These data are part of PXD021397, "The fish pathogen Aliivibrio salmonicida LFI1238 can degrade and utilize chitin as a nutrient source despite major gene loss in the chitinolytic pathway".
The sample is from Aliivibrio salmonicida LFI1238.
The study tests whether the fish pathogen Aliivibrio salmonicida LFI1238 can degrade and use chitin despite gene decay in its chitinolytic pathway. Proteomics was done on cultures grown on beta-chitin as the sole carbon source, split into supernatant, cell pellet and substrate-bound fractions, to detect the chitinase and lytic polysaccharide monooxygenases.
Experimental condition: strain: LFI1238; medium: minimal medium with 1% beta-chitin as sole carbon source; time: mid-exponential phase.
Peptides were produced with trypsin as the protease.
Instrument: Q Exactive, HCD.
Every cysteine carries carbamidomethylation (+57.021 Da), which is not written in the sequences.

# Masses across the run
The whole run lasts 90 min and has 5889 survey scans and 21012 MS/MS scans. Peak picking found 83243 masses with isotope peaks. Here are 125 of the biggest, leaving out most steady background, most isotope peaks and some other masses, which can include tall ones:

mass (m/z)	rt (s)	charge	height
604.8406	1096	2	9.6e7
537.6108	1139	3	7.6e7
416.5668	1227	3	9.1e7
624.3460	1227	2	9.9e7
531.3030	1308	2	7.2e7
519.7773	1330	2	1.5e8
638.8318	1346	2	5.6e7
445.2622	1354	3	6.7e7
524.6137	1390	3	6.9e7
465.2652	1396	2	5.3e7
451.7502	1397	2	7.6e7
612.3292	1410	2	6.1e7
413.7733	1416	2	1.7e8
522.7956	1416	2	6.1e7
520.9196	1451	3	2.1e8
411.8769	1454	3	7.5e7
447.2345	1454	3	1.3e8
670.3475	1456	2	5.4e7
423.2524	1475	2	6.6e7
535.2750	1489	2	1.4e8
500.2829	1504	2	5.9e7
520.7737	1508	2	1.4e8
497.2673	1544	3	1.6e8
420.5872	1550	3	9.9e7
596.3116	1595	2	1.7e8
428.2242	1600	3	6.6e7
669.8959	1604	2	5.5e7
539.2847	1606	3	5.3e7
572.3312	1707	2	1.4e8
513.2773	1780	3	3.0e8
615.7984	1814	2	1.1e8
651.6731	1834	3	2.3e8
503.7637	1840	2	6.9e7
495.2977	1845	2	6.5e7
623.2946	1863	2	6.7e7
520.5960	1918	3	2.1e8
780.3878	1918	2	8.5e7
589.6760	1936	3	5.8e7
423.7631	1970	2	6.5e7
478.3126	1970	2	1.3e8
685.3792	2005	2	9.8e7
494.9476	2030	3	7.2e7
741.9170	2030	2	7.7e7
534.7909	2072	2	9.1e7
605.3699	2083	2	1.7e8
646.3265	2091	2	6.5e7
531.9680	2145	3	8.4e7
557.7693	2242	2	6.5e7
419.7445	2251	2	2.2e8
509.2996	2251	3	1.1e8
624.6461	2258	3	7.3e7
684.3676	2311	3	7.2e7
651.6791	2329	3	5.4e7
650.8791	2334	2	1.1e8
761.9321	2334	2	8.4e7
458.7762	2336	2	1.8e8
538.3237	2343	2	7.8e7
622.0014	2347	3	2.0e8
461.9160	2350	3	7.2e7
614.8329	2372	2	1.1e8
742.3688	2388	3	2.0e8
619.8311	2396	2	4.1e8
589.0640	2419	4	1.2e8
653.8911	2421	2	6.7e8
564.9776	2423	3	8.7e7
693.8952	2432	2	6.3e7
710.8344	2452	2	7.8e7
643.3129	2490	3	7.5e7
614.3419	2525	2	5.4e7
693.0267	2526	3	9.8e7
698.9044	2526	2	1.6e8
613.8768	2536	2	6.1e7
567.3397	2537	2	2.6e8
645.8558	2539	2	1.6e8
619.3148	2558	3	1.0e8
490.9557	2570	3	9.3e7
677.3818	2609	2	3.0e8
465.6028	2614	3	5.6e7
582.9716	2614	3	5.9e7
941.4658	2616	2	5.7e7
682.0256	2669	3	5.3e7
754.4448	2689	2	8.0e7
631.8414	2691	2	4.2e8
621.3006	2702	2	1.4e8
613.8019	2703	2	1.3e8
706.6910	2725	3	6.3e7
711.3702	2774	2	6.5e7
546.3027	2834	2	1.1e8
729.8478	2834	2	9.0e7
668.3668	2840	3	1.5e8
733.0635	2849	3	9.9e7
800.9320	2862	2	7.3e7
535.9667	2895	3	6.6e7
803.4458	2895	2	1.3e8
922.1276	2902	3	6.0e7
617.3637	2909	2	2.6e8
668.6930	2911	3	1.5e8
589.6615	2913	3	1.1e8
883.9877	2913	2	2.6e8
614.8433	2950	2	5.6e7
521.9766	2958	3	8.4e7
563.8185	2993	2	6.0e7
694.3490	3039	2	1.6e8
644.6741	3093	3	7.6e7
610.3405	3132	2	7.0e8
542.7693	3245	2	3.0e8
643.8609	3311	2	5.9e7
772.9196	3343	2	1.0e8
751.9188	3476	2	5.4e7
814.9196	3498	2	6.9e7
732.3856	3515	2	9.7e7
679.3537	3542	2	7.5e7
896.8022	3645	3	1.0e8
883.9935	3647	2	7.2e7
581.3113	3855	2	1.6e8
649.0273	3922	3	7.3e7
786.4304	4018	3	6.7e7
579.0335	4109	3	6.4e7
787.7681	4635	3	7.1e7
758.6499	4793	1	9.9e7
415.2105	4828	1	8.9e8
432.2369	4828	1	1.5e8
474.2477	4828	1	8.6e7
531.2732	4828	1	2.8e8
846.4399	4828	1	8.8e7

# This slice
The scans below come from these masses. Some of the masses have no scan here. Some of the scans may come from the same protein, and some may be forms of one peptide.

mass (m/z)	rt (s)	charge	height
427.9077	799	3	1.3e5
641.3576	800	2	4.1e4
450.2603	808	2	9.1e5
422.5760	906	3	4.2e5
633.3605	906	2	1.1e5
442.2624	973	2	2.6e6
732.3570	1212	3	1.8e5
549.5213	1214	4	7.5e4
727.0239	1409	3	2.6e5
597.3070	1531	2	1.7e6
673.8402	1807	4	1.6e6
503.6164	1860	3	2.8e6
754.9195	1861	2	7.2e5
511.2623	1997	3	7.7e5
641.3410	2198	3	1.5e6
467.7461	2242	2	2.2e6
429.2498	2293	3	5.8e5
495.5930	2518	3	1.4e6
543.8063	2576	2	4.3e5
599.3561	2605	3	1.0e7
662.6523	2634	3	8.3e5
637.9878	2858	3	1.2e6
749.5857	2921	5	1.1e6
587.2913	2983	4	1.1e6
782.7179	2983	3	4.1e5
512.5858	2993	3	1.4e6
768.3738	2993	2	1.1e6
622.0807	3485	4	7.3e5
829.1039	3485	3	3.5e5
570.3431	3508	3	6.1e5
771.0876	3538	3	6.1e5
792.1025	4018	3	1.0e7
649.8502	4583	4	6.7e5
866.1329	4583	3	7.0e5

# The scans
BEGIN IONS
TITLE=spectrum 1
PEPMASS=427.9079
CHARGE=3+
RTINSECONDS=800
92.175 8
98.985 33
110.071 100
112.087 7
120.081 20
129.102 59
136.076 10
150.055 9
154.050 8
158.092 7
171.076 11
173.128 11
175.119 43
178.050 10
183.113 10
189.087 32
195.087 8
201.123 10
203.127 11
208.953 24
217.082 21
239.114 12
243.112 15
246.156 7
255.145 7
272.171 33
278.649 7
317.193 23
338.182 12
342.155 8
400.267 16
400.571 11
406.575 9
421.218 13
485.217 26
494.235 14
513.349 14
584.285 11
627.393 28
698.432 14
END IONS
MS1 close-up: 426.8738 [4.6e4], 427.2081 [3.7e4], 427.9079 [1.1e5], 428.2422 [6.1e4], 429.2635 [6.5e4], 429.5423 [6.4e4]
Best candidate: HTVM[Oxidation]VANLKPR (0.99)
Fragment assignments:
110.071 Imm-H
112.087 Imm-R-NH3
158.092 y1-NH3
173.128 internal-TV-CO
175.119 y1
183.113 internal-TV-H2O
201.123 internal-TV
239.114 b2
243.112 b4^2
255.145 y2-NH3
272.171 y2
338.182 b3
400.267 y3
406.575 prec-CH4SO^3
421.218 b4-CH4SO
485.217 b4
513.349 y4
584.285 b5
627.393 y5
698.432 y6

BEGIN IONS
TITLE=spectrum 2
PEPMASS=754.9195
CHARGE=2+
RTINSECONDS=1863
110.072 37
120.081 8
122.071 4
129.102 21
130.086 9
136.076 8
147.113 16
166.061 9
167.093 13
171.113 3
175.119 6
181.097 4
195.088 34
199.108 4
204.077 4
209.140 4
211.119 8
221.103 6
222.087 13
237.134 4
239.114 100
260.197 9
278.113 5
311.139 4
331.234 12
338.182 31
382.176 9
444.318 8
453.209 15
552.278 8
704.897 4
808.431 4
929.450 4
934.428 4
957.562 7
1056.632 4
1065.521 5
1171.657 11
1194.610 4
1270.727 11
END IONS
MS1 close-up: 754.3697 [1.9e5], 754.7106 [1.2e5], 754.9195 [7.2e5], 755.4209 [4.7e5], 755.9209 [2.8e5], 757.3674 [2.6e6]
Best candidate: THVDVSDPTLIALK (0.99)
Fragment assignments:
110.072 Imm-H
129.102 y1-H2O
130.086 y1-NH3
147.113 y1
171.113 internal-PT-CO
181.097 internal-PT-H2O
199.108 internal-PT
209.140 internal-HV-CO
211.119 a2
221.103 b2-H2O
237.134 internal-HV
239.114 b2
260.197 y2
331.234 y3
338.182 b3
444.318 y4
453.209 b4
552.278 b5
934.428 b9-H2O
957.562 y9
1056.632 y10
1065.521 b10
1171.657 y11
1270.727 y12

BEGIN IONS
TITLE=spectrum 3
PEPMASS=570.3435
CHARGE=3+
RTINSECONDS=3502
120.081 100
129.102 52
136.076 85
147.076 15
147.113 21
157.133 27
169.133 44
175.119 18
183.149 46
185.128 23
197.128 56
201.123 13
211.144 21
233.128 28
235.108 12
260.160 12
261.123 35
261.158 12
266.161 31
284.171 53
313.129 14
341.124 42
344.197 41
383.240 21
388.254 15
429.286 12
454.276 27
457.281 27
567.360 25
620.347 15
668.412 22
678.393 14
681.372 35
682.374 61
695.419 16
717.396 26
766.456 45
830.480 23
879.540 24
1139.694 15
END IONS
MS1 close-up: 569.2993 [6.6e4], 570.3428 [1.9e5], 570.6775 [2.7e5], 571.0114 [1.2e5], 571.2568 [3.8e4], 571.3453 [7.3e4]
Best candidate: YPIPVFLLAQLAVHK (0.99)
Fragment assignments:
120.081 Imm-F
129.102 y1-H2O
136.076 Imm-Y
147.113 y1
157.133 internal-LA-CO
169.133 internal-PV-CO
183.149 internal-PI-CO
185.128 internal-LA
197.128 internal-PV
211.144 internal-PI
233.128 a2
261.123 b2
261.158 internal-FL
266.161 y2-H2O
284.171 y2
344.197 internal-PVF
383.240 y3
454.276 y4
457.281 internal-IPVF
567.360 y5
668.412 y12^2
678.393 y6-NH3
695.419 y6
717.396 b6
766.456 y7
830.480 b7
879.540 y8
1139.694 y10

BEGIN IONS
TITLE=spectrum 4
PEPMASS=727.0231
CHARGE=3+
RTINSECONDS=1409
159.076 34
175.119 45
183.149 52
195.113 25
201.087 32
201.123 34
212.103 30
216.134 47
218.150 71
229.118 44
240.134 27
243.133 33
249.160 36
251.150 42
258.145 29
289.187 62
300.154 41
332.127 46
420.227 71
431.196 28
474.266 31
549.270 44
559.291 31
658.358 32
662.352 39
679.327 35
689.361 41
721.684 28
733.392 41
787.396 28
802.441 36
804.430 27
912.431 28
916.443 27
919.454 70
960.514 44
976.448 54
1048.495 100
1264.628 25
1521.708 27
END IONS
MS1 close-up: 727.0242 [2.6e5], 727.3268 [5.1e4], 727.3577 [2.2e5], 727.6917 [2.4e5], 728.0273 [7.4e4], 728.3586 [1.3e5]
Best candidate: KVEAMVEESKEDAAIEMAAK (0.99)
Fragment assignments:
201.087 internal-EA
201.123 y2-NH3
216.134 internal-SK
218.150 y2
229.118 internal-VE
240.134 internal-KE-H2O
243.133 internal-IE
258.145 internal-KE
289.187 y3
300.154 internal-VEA
332.127 internal-EAM
420.227 y4
431.196 internal-VEAM
549.270 y5
559.291 b5
658.358 b6
662.352 y6
733.392 y7
787.396 b7
804.430 y8
916.443 b8
919.454 y9
976.448 y18^2
1048.495 y10
1521.708 y14
Apparently also in the isolation window: ASADFSALSQAQQK, charge 2, m/z 726.36; its peaks: b2 159.076, y4 474.266, y6 689.361, y7 802.441, y9 960.514

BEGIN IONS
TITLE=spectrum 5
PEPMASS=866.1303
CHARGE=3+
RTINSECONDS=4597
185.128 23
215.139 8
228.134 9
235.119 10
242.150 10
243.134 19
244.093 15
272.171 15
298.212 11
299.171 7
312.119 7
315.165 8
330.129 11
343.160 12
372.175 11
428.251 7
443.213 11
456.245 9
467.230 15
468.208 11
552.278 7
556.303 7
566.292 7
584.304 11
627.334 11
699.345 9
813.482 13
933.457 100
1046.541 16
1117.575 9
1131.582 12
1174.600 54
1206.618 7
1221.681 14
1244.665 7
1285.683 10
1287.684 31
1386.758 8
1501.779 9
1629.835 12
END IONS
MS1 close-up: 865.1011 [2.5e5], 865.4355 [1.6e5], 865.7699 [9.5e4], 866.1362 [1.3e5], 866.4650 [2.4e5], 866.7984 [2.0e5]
Best candidate: ALLEEAVQLGADVIGAIPHFEFTR (0.99)
Fragment assignments:
185.128 b2
215.139 internal-LE-CO
228.134 internal-VQ
235.119 internal-PH
242.150 internal-QL
243.134 internal-LE
244.093 internal-GAD
298.212 b3
299.171 internal-AVQ
312.119 internal-EEA-H2O
330.129 internal-EEA
343.160 internal-GADV
372.175 internal-LEE
443.213 internal-LEEA
467.230 y7^2
552.278 y4
556.303 b5
627.334 b6
699.345 y5
933.457 y7
1046.541 y8
1117.575 y9
1174.600 y10
1287.684 y11
1386.758 y12
1501.779 y13
1629.835 y15

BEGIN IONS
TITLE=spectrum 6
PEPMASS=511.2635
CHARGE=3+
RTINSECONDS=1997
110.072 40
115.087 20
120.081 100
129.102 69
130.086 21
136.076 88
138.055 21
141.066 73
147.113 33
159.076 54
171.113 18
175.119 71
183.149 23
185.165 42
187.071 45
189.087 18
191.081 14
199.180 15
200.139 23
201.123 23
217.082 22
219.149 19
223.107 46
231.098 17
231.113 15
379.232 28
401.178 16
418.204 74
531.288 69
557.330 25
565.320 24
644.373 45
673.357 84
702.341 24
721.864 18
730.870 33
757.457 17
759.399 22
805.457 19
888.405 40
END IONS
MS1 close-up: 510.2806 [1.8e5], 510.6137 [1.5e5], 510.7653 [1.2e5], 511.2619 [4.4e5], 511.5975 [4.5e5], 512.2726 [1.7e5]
Best candidate: ADTDRLTDLLNER (0.99)
Fragment assignments:
159.076 a2
175.119 y1
187.071 b2
189.087 internal-DT-CO
217.082 internal-DT
401.178 y3-NH3
418.204 y3
531.288 y4
565.320 y9^2
644.373 y5
673.357 y11^2
721.864 y12-H2O^2
730.870 y12^2
759.399 y6
888.405 b8

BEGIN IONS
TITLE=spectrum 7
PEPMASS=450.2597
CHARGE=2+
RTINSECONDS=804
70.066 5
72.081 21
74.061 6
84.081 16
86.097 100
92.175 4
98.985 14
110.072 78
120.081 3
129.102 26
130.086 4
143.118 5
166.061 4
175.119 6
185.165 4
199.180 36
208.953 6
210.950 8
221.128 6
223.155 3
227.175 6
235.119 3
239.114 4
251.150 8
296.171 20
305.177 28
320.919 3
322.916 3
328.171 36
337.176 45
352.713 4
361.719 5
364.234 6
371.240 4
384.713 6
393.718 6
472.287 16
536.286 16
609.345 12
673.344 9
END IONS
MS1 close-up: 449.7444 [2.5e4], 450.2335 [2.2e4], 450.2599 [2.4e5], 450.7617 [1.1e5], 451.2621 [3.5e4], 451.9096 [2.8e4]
Best candidate: ILHTM[Oxidation]IR (0.99)
Fragment assignments:
74.061 Imm-T
86.097 Imm-L/I
110.072 Imm-H
175.119 y1
199.180 a2
223.155 internal-LH-CO
227.175 b2
239.114 internal-HT
251.150 internal-LH
305.177 y5-CH4SO^2
328.171 y5-H2O^2
337.176 y5^2
361.719 y6-CH4SO^2
364.234 b3
371.240 y3-CH4SO
384.713 y6-H2O^2
393.718 y6^2
472.287 y4-CH4SO
536.286 y4
609.345 y5-CH4SO
673.344 y5

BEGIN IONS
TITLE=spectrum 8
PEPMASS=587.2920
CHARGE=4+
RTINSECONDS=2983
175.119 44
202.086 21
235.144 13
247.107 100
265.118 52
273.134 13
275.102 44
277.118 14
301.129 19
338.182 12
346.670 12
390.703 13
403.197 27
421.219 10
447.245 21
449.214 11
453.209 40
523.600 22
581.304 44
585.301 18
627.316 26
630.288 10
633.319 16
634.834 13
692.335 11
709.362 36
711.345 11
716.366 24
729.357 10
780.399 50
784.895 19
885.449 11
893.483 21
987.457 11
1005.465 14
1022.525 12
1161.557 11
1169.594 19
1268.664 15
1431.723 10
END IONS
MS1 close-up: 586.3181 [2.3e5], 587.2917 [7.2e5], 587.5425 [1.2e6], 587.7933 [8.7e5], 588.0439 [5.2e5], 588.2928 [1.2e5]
Best candidate: EYGVESLHYVFELAQKYDR (0.99)
Fragment assignments:
175.119 y1
265.118 a2
273.134 internal-HY-CO
275.102 b2-H2O
277.118 internal-FE
301.129 internal-HY
338.182 internal-SLH
346.670 y5-NH3^2
390.703 y6^2
447.245 y7^2
453.209 y3
523.600 y12^3
581.304 y4
585.301 y9^2
633.319 y15^3
634.834 y10^2
692.335 y5-NH3
709.362 y5
716.366 y11^2
780.399 y6
784.895 y12^2
893.483 y7
1022.525 y8
1169.594 y9
1268.664 y10
1431.723 y11

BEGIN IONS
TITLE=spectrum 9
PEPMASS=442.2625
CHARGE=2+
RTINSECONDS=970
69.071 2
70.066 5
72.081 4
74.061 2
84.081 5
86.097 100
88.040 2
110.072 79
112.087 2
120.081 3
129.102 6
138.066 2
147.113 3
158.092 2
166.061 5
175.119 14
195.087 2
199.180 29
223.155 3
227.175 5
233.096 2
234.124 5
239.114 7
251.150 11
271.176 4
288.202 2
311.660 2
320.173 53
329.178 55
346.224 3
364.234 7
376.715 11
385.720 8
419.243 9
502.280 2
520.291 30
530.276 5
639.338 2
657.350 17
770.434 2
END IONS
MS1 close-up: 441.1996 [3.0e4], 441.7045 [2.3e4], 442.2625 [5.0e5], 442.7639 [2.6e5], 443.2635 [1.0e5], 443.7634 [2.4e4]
Against scan 7, this peptide measures about 15.99 Da lighter. The peaks in common include that scan's b2, b3 and y1. Shifted by that mass, divided by the ion's charge: scan 7's y4 to 520.291, y5 to 657.350, y5^2 to 329.178, y6^2 to 385.720.
Best candidate: ILHTMIR (0.99)
Fragment assignments:
74.061 Imm-T
86.097 Imm-L/I
110.072 Imm-H
112.087 Imm-R-NH3
158.092 y1-NH3
175.119 y1
199.180 a2
223.155 internal-LH-CO
227.175 b2
233.096 internal-TM
239.114 internal-HT
251.150 internal-LH
271.176 y2-NH3
288.202 y2
320.173 y5-H2O^2
329.178 y5^2
346.224 b3-H2O
364.234 b3
376.715 y6-H2O^2
385.720 y6^2
419.243 y3
502.280 y4-H2O
520.291 y4
639.338 y5-H2O
657.350 y5
770.434 y6

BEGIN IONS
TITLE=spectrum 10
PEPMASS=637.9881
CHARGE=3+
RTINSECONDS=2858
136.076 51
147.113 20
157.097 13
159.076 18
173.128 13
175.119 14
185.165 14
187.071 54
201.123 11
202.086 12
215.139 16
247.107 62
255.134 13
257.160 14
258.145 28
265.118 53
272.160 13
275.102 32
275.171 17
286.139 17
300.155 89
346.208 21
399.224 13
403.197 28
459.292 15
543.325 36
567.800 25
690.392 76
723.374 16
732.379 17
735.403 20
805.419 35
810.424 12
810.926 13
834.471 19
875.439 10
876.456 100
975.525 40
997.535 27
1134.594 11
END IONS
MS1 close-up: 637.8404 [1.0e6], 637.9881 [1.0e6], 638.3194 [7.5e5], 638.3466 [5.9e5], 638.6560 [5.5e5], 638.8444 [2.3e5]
Against scan 8, the neutral mass is about 434.20 Da lighter. Shifted by that mass: that scan's y4 to 147.113 (y1 here), y5 to 275.171 (y2 here), y6 to 346.208 (y3 here), y7 to 459.292 (y4 here), y9 to 735.403 (y6 here).
Best candidate: EYGVESLHYVFELAQK (0.99)
Fragment assignments:
136.076 Imm-Y
147.113 y1
257.160 y2-H2O
258.145 y2-NH3
265.118 a2
275.102 b2-H2O
275.171 y2
286.139 internal-GVE
346.208 y3
459.292 y4
567.800 y9^2
723.374 y12-H2O^2
732.379 y12^2
735.403 y6
810.424 y14^2
810.926 y14^2 M+1
834.471 y7
997.535 y8
1134.594 y9
Apparently also in the isolation window: DALVADFPGLTR, charge 2, m/z 637.84; its peaks: y1 175.119, b2 187.071, b3 300.155, b4 399.224, y5 543.325, y6 690.392, y7 805.419, y8 876.456, y9 975.525

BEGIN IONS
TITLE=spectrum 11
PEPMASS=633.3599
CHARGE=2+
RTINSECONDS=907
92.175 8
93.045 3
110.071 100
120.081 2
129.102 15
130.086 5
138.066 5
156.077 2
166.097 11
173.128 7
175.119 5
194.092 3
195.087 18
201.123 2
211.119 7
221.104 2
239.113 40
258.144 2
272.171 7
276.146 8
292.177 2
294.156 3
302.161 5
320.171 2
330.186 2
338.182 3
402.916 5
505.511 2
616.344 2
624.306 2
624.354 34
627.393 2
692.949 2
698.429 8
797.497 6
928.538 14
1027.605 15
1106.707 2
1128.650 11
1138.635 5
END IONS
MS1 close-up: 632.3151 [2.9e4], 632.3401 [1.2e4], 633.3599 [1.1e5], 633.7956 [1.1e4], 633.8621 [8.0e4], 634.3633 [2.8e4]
Against scan 1, this peptide measures about 16.00 Da lighter. Shared peaks include that scan's b2, b3, y1, y2, y5 and y6.
Best candidate: HTVMVANLKPR (0.99)
Fragment assignments:
110.071 Imm-H
173.128 internal-TV-CO
175.119 y1
201.123 internal-TV
211.119 a2
221.104 b2-H2O
239.113 b2
272.171 y2
320.171 b6^2
330.186 internal-VMV
338.182 b3
624.354 prec-H2O^2
627.393 y5
698.429 y6
797.497 y7
928.538 y8
1027.605 y9
1128.650 y10

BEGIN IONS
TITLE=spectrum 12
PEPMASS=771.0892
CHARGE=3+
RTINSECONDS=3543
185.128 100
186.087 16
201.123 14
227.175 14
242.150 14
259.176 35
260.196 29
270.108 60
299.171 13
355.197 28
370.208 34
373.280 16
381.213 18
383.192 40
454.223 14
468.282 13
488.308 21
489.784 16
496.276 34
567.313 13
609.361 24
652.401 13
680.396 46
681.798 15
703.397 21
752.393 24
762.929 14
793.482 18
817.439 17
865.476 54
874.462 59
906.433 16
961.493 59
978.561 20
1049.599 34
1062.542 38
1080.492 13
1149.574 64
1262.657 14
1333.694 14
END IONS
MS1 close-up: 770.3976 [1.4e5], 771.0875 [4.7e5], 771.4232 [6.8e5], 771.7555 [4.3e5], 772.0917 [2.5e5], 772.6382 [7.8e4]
Best candidate: ALGQPGDILLAISTSGNSQDILK (0.99)
Fragment assignments:
185.128 b2
186.087 internal-GQ
201.123 internal-IS
227.175 internal-IL
242.150 b3
260.196 y2
270.108 internal-PGD
299.171 internal-LGQ
370.208 b4
373.280 y3
383.192 internal-PGDI
488.308 y4
496.276 internal-PGDIL
609.361 internal-PGDILL
703.397 y6
752.393 b8
817.439 y7
865.476 b9
874.462 y8
961.493 y9
978.561 b10
1049.599 b11
1062.542 y10
1149.574 y11
1262.657 y12
1333.694 y13

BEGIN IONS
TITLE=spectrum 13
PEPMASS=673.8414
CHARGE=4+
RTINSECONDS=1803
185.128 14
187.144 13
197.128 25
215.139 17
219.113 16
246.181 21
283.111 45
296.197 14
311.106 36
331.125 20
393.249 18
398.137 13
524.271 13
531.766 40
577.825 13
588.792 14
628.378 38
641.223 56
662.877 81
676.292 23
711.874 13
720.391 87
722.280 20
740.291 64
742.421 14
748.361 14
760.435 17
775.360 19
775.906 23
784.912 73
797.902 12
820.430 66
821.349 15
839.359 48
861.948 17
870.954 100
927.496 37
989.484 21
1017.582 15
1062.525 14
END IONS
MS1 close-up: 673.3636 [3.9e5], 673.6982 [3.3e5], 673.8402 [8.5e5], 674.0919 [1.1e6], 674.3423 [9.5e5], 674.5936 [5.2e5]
Best candidate: unknown

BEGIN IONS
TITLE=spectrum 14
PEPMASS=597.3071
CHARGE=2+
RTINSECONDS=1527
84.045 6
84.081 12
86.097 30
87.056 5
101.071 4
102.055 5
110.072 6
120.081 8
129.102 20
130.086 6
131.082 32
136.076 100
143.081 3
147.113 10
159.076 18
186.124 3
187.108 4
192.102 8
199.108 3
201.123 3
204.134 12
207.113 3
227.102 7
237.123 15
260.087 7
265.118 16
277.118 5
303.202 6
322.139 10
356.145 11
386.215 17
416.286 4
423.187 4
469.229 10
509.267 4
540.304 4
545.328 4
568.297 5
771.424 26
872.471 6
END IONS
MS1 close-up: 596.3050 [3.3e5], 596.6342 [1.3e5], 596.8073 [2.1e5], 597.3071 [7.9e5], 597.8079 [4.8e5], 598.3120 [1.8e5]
Best candidate: SAYTPEELVGK (0.99)
Fragment assignments:
84.045 Imm-E-H2O
84.081 Imm-K-NH3
86.097 Imm-L/I
102.055 Imm-E
129.102 y1-H2O
130.086 y1-NH3
131.082 a2
136.076 Imm-Y
147.113 y1
159.076 b2
186.124 y2-H2O
187.108 y2-NH3
199.108 internal-TP
204.134 y2
227.102 internal-PE
237.123 internal-YT-CO
265.118 internal-YT
303.202 y3
322.139 b3
356.145 internal-PEE
386.215 y7^2
416.286 y4
423.187 b4
469.229 internal-PEEL
509.267 y9-H2O^2
545.328 y5
568.297 internal-PEELV
771.424 y7
872.471 y8

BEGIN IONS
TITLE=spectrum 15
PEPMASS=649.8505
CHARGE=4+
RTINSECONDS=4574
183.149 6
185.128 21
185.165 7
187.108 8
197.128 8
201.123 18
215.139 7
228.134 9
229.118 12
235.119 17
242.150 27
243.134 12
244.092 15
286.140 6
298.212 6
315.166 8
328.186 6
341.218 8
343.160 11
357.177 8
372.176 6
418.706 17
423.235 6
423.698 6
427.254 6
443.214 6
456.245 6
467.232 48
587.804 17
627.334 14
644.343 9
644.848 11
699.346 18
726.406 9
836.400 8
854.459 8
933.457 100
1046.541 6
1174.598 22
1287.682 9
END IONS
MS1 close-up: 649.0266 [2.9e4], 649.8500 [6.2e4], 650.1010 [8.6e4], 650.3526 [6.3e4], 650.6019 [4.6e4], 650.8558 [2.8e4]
Same neutral mass as scan 5, at another charge and at about the same time. Recurring here: that scan's b3, b6, y5, y7, y7^2, y8, y10 and y11.
Best candidate: ALLEEAVQLGADVIGAIPHFEFTR (0.99)
Fragment assignments:
185.128 b2
215.139 internal-LE-CO
228.134 internal-VQ
235.119 internal-PH
242.150 internal-QL
243.134 internal-LE
244.092 internal-GAD
286.140 internal-ADV
298.212 b3
328.186 internal-DVI
341.218 internal-VQL
343.160 internal-GADV
357.177 internal-LGAD
372.176 internal-LEE
418.706 y6^2
423.235 y3
427.254 b4
443.214 internal-LEEA
467.232 y7^2
587.804 y10^2
627.334 b6
644.343 y11^2
644.848 y11^2 M+1
699.346 y5
726.406 b7
836.400 y6
854.459 b8
933.457 y7
1046.541 y8
1174.598 y10
1287.682 y11

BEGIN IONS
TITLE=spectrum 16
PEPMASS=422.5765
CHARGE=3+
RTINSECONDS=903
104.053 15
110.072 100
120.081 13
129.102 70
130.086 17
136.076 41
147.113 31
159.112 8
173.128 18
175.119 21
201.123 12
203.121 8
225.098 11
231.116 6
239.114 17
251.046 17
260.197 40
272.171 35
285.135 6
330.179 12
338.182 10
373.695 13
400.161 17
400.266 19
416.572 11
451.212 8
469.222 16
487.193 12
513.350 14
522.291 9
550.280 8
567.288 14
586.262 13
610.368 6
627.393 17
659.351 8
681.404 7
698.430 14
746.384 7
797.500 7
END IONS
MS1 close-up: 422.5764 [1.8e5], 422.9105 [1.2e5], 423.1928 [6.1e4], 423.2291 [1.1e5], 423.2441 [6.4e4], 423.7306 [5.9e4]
The same neutral mass as scan 11, at another charge and at about the same time. Shared peaks include scan 11's b2, b3, y1, y2, y5, y6 and y7.
Best candidate: HTVMVANLKPR (0.99)
Fragment assignments:
104.053 Imm-M
110.072 Imm-H
173.128 internal-TV-CO
175.119 y1
201.123 internal-TV
203.121 internal-VM-CO
231.116 internal-VM
239.114 b2
272.171 y2
338.182 b3
400.266 y3
416.572 prec-H2O^3
451.212 b4-H2O
469.222 b4
513.350 y4
550.280 b5-H2O
610.368 y5-NH3
627.393 y5
681.404 y6-NH3
698.430 y6
797.500 y7

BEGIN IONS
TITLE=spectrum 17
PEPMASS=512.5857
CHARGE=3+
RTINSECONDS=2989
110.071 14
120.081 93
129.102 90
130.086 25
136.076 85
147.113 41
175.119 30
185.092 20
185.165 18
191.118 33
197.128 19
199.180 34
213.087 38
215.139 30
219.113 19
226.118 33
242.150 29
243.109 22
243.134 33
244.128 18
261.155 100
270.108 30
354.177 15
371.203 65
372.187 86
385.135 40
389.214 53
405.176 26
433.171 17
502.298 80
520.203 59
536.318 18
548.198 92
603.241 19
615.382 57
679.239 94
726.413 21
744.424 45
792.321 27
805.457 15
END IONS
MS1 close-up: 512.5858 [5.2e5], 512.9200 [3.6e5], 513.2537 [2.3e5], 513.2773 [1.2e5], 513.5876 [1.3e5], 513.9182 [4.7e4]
Best candidate: DPDGYMIELIQNK (0.98)
Fragment assignments:
129.102 y1-H2O
130.086 y1-NH3
136.076 Imm-Y
147.113 y1
185.092 a2
213.087 b2
215.139 internal-IE-CO
242.150 internal-IQ
243.109 internal-QN
243.134 internal-IE
244.128 y2-NH3
261.155 y2
270.108 internal-PDG
371.203 y3-H2O
372.187 y3-NH3
385.135 b4
389.214 y3
433.171 internal-PDGY
502.298 y4
520.203 a5
548.198 b5
615.382 y5
679.239 b6
726.413 y6-H2O
744.424 y6
792.321 b7

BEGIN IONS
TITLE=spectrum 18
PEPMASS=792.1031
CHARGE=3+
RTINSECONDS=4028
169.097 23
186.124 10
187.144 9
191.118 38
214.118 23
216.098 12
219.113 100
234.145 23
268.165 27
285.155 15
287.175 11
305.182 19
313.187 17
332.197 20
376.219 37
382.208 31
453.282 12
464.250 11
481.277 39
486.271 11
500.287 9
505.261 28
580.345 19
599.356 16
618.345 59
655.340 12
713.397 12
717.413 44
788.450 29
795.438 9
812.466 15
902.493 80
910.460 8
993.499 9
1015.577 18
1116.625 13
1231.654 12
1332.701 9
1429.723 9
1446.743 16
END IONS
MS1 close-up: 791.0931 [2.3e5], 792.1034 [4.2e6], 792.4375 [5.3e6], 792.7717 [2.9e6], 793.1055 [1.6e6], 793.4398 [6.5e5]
Best candidate: unidentified

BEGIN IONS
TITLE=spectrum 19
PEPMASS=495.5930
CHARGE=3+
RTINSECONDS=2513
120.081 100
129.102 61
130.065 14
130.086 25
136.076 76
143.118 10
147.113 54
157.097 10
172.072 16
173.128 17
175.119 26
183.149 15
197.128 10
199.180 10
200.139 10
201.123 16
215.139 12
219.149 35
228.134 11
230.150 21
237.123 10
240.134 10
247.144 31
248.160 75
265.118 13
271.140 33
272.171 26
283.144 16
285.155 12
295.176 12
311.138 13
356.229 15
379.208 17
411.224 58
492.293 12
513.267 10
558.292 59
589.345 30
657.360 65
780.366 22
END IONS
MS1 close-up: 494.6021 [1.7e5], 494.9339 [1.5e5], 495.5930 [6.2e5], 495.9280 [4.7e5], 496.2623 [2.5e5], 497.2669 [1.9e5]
Best candidate: VGNLEDSIVFYTK (0.99)
Fragment assignments:
120.081 Imm-F
129.102 a2
130.086 y1-NH3
136.076 Imm-Y
147.113 y1
157.097 b2
172.072 internal-GN
173.128 internal-SI-CO
200.139 internal-NL-CO
201.123 internal-SI
219.149 internal-VF-CO
228.134 internal-NL
230.150 y2-H2O
237.123 internal-YT-CO
247.144 internal-VF
248.160 y2
265.118 internal-YT
271.140 b3
283.144 internal-FY-CO
285.155 internal-GNL
311.138 internal-FY
411.224 y3
513.267 b5
558.292 y4
657.360 y5

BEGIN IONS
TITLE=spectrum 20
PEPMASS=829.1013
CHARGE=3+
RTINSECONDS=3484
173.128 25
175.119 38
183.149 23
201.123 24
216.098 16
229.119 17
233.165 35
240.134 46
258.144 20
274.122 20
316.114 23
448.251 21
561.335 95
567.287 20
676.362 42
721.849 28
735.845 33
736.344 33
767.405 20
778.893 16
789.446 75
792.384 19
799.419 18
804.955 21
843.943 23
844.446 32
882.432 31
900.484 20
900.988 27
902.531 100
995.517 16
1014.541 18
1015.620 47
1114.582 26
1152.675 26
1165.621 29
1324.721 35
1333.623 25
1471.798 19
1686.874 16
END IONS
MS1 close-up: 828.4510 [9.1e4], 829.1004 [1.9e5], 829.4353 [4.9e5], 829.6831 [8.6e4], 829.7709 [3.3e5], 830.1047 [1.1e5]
Best candidate: KEAEDLLSQFGDHLILDLSSVR (0.99)
Fragment assignments:
173.128 internal-LS-CO
175.119 y1
201.123 internal-LS
216.098 internal-SQ
229.119 internal-DL
240.134 b2-H2O
258.144 b2
316.114 internal-AED
448.251 y4
561.335 y5
676.362 y6
735.845 b13^2
736.344 b13^2 M+1
789.446 y7
792.384 b14^2
799.419 b7
843.943 y15^2
844.446 y15^2 M+1
900.484 y16^2
900.988 y16^2 M+1
902.531 y8
1014.541 y18^2
1015.620 y9
1114.582 y20^2
1152.675 y10
1324.721 y12
1333.623 b12
1471.798 y13
1686.874 y15

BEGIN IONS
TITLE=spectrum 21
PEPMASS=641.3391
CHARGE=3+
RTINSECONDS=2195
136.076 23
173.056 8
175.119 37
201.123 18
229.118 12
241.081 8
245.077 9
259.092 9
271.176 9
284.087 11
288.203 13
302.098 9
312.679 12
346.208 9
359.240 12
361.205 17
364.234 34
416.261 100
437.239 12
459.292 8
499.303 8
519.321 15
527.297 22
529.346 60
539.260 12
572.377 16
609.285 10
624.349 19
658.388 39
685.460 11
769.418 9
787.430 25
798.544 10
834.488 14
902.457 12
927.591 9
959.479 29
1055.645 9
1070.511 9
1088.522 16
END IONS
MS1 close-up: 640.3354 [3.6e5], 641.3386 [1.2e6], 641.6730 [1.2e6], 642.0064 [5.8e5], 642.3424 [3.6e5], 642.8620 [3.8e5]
Best candidate: ILHYPPLEGDEELGAIR (0.99)
Fragment assignments:
136.076 Imm-Y
173.056 internal-GD
175.119 y1
241.081 internal-EE-H2O
245.077 internal-DE
259.092 internal-EE
271.176 y2-NH3
284.087 internal-EGD-H2O
288.203 y2
302.098 internal-EGD
312.679 b5^2
359.240 y3
361.205 b6^2
364.234 b3
416.261 y4
437.239 internal-PPLE
499.303 a4
527.297 b4
529.346 y5
609.285 internal-PPLEGD
624.349 b5
658.388 y6
769.418 y7-H2O
787.430 y7
834.488 b7
902.457 y8
959.479 y9
1070.511 y10-H2O
1088.522 y10

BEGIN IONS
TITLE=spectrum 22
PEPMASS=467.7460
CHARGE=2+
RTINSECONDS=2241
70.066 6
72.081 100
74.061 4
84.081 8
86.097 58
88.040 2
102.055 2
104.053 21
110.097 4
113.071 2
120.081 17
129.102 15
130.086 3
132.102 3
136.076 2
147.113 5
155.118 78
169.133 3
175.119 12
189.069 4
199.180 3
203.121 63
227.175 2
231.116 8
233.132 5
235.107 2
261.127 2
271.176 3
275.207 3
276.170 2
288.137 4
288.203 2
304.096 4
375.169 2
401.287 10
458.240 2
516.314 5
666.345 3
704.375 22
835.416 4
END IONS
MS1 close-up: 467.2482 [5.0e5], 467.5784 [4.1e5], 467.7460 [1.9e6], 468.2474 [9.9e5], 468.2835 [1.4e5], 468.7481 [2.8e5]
Best candidate: VMGMDLLR (0.99)
Fragment assignments:
72.081 Imm-V
86.097 Imm-L/I
88.040 Imm-D
104.053 Imm-M
175.119 y1
189.069 internal-MG
199.180 internal-LL-CO
203.121 a2
227.175 internal-LL
231.116 b2
271.176 y2-NH3
288.137 b3
288.203 y2
304.096 internal-GMD
401.287 y3
516.314 y4
704.375 y6
835.416 y7

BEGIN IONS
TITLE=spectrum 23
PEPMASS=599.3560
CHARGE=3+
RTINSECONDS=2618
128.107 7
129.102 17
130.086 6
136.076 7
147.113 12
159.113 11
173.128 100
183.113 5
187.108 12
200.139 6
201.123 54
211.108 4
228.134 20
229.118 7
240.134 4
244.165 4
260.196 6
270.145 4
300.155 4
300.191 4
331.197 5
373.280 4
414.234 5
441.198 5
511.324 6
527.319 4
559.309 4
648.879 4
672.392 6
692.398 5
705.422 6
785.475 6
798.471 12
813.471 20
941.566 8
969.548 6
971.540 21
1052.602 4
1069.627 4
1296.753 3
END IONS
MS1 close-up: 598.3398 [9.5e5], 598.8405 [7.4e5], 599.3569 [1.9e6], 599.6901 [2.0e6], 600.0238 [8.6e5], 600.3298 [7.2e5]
Best candidate: TVSVINLQKPVEDLLK (0.99)
Fragment assignments:
129.102 y1-H2O
130.086 y1-NH3
147.113 y1
159.113 internal-VS-CO
173.128 a2
183.113 b2-H2O
187.108 internal-VS
200.139 internal-IN-CO
201.123 b2
211.108 internal-VE-H2O
228.134 internal-IN
229.118 internal-VE
260.196 y2
270.145 b3-H2O
300.191 internal-SVI
373.280 y3
414.234 internal-SVIN
441.198 internal-PVED
648.879 y11^2
705.422 y12^2
798.471 y14^2
813.471 y7
941.566 y8
1052.602 y9-NH3
1069.627 y9
1296.753 y11

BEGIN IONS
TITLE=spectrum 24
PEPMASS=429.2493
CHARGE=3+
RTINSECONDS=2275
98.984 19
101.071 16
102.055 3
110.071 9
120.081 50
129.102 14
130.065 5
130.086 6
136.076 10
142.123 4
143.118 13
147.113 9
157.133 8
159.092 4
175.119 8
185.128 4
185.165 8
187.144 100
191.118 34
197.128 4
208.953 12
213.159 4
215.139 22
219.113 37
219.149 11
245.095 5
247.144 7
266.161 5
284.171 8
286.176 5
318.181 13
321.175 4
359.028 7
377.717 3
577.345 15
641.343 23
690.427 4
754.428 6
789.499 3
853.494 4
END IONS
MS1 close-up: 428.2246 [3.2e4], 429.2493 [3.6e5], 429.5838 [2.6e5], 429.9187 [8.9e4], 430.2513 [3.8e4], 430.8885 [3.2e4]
Best candidate: TLAFVLPM[Oxidation]LHK (0.99)
Fragment assignments:
110.071 Imm-H
120.081 Imm-F
129.102 y1-H2O
130.086 y1-NH3
147.113 y1
157.133 internal-LA-CO
185.128 internal-LA
185.165 internal-VL-CO
187.144 a2
191.118 internal-AF-CO
197.128 b2-H2O
213.159 internal-VL
215.139 b2
219.113 internal-AF
219.149 internal-FV-CO
245.095 internal-PM[Oxidation]
247.144 internal-FV
266.161 y2-H2O
284.171 y2
286.176 b3
318.181 internal-AFV
321.175 y5^2
377.717 y6^2
577.345 y5-CH4SO
641.343 y5
690.427 y6-CH4SO
754.428 y6
789.499 y7-CH4SO
853.494 y7

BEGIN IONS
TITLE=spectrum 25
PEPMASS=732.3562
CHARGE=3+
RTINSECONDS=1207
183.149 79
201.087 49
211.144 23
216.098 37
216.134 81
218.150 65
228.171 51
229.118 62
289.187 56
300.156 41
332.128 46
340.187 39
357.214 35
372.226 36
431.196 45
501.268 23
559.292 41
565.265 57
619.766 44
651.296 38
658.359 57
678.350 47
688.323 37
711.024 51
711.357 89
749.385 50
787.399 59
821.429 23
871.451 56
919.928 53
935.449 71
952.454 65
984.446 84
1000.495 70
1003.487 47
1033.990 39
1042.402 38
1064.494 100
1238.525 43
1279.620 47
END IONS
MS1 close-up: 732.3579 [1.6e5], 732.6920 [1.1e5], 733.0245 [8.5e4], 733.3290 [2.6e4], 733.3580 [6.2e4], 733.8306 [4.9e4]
Relative to scan 4, this peptide measures about 16.00 Da heavier. Recurring here: that scan's b5, b6, b7, y2 and y3. Shifted by that mass: scan 4's y5 to 565.265, y6 to 678.350, y7 to 749.385, y9 to 935.449, y10 to 1064.494.
Best candidate: KVEAMVEESKEDAAIEM[Oxidation]AAK (0.99)
Fragment assignments:
201.087 internal-EA
211.144 b2-NH3
216.134 internal-SK
218.150 y2
228.171 b2
229.118 internal-VE
289.187 y3
300.156 internal-VEA
332.128 internal-EAM
340.187 b3-NH3
357.214 b3
372.226 y4-CH4SO
431.196 internal-VEAM
501.268 y5-CH4SO
559.292 b5
565.265 y5
658.359 b6
678.350 y6
688.323 b12^2
711.024 prec-CH4SO^3
711.357 prec-CH4SO^3 M+1
749.385 y7
787.399 b7
871.451 y9-CH4SO
919.928 y17^2
935.449 y9
952.454 y18-CH4SO^2
984.446 y18^2
1000.495 y10-CH4SO
1033.990 y19^2
1064.494 y10
1279.620 y12

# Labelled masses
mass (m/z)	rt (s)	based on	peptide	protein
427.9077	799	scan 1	HTVM[Oxidation]VANLKPR	metG
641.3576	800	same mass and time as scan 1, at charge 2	HTVM[Oxidation]VANLKPR	metG
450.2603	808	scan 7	ILHTM[Oxidation]IR	gloA
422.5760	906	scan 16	HTVMVANLKPR	metG
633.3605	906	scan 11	HTVMVANLKPR	metG
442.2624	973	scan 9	ILHTMIR	gloA
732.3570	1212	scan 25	KVEAMVEESKEDAAIEM[Oxidation]AAK	metG
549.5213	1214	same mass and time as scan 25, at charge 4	KVEAMVEESKEDAAIEM[Oxidation]AAK	metG
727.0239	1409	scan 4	KVEAMVEESKEDAAIEMAAK	metG
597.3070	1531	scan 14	SAYTPEELVGK	metG
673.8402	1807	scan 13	not assigned	-
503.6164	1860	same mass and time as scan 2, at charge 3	THVDVSDPTLIALK	codA
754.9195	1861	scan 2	THVDVSDPTLIALK	codA
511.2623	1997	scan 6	ADTDRLTDLLNER	ATP-dependent RNA helicase (B6ERS7)
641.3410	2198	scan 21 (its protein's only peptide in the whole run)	ILHYPPLEGDEELGAIR	2-oxoglutarate-dependent ethylene/succinate-forming enzyme (B6EIU4) (rests on one peptide)
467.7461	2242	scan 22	VMGMDLLR	gloA
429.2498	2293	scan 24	TLAFVLPM[Oxidation]LHK	ATP-dependent RNA helicase (B6ERS7)
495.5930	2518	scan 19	VGNLEDSIVFYTK	gloA
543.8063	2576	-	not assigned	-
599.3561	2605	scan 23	TVSVINLQKPVEDLLK	Anti-sigma factor antagonist (B6EQV4)
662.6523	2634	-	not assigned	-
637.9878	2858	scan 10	EYGVESLHYVFELAQK	codA
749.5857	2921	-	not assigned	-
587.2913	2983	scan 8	EYGVESLHYVFELAQKYDR	codA
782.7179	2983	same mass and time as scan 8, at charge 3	EYGVESLHYVFELAQKYDR	codA
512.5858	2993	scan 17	DPDGYMIELIQNK	gloA
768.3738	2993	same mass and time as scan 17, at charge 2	DPDGYMIELIQNK	gloA
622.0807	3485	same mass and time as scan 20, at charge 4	KEAEDLLSQFGDHLILDLSSVR	Anti-sigma factor antagonist (B6EQV4)
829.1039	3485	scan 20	KEAEDLLSQFGDHLILDLSSVR	Anti-sigma factor antagonist (B6EQV4)
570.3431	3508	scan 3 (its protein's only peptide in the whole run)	YPIPVFLLAQLAVHK	N-acetyltransferase domain-containing protein (B6ERG1) (rests on one peptide)
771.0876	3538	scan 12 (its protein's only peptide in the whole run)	ALGQPGDILLAISTSGNSQDILK	diaA (rests on one peptide)
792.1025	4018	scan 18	not assigned	-
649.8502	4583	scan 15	ALLEEAVQLGADVIGAIPHFEFTR	codA
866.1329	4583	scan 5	ALLEEAVQLGADVIGAIPHFEFTR	codA

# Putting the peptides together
- Scans 1, 4, 11, 14, 16 and 25: 3 peptides of Methionine--tRNA ligase (metG, B6EIY5). These scans cover residues 538-557 and 628-649 of its 686 residues.
- Scans 2, 5, 8, 10 and 15: 4 peptides of Cytosine deaminase (codA, B6ENH3). These scans cover residues 119-132 and 165-207 of its 425 residues.
- Scans 6 and 24: 2 peptides of ATP-dependent RNA helicase (VSAL_II0657, B6ERS7). These scans cover residues 57-67 and 262-274 of its 450 residues.
- Scans 7, 9, 17, 19 and 22: 4 peptides of Lactoylglutathione lyase (gloA, B6ENQ6). These scans cover residues 6-33 and 118-130 of its 138 residues.
- Scans 20 and 23: 2 peptides of Anti-sigma factor antagonist (VSAL_II0328, B6EQV4). These scans cover residues 18-39 and 60-75 of its 97 residues.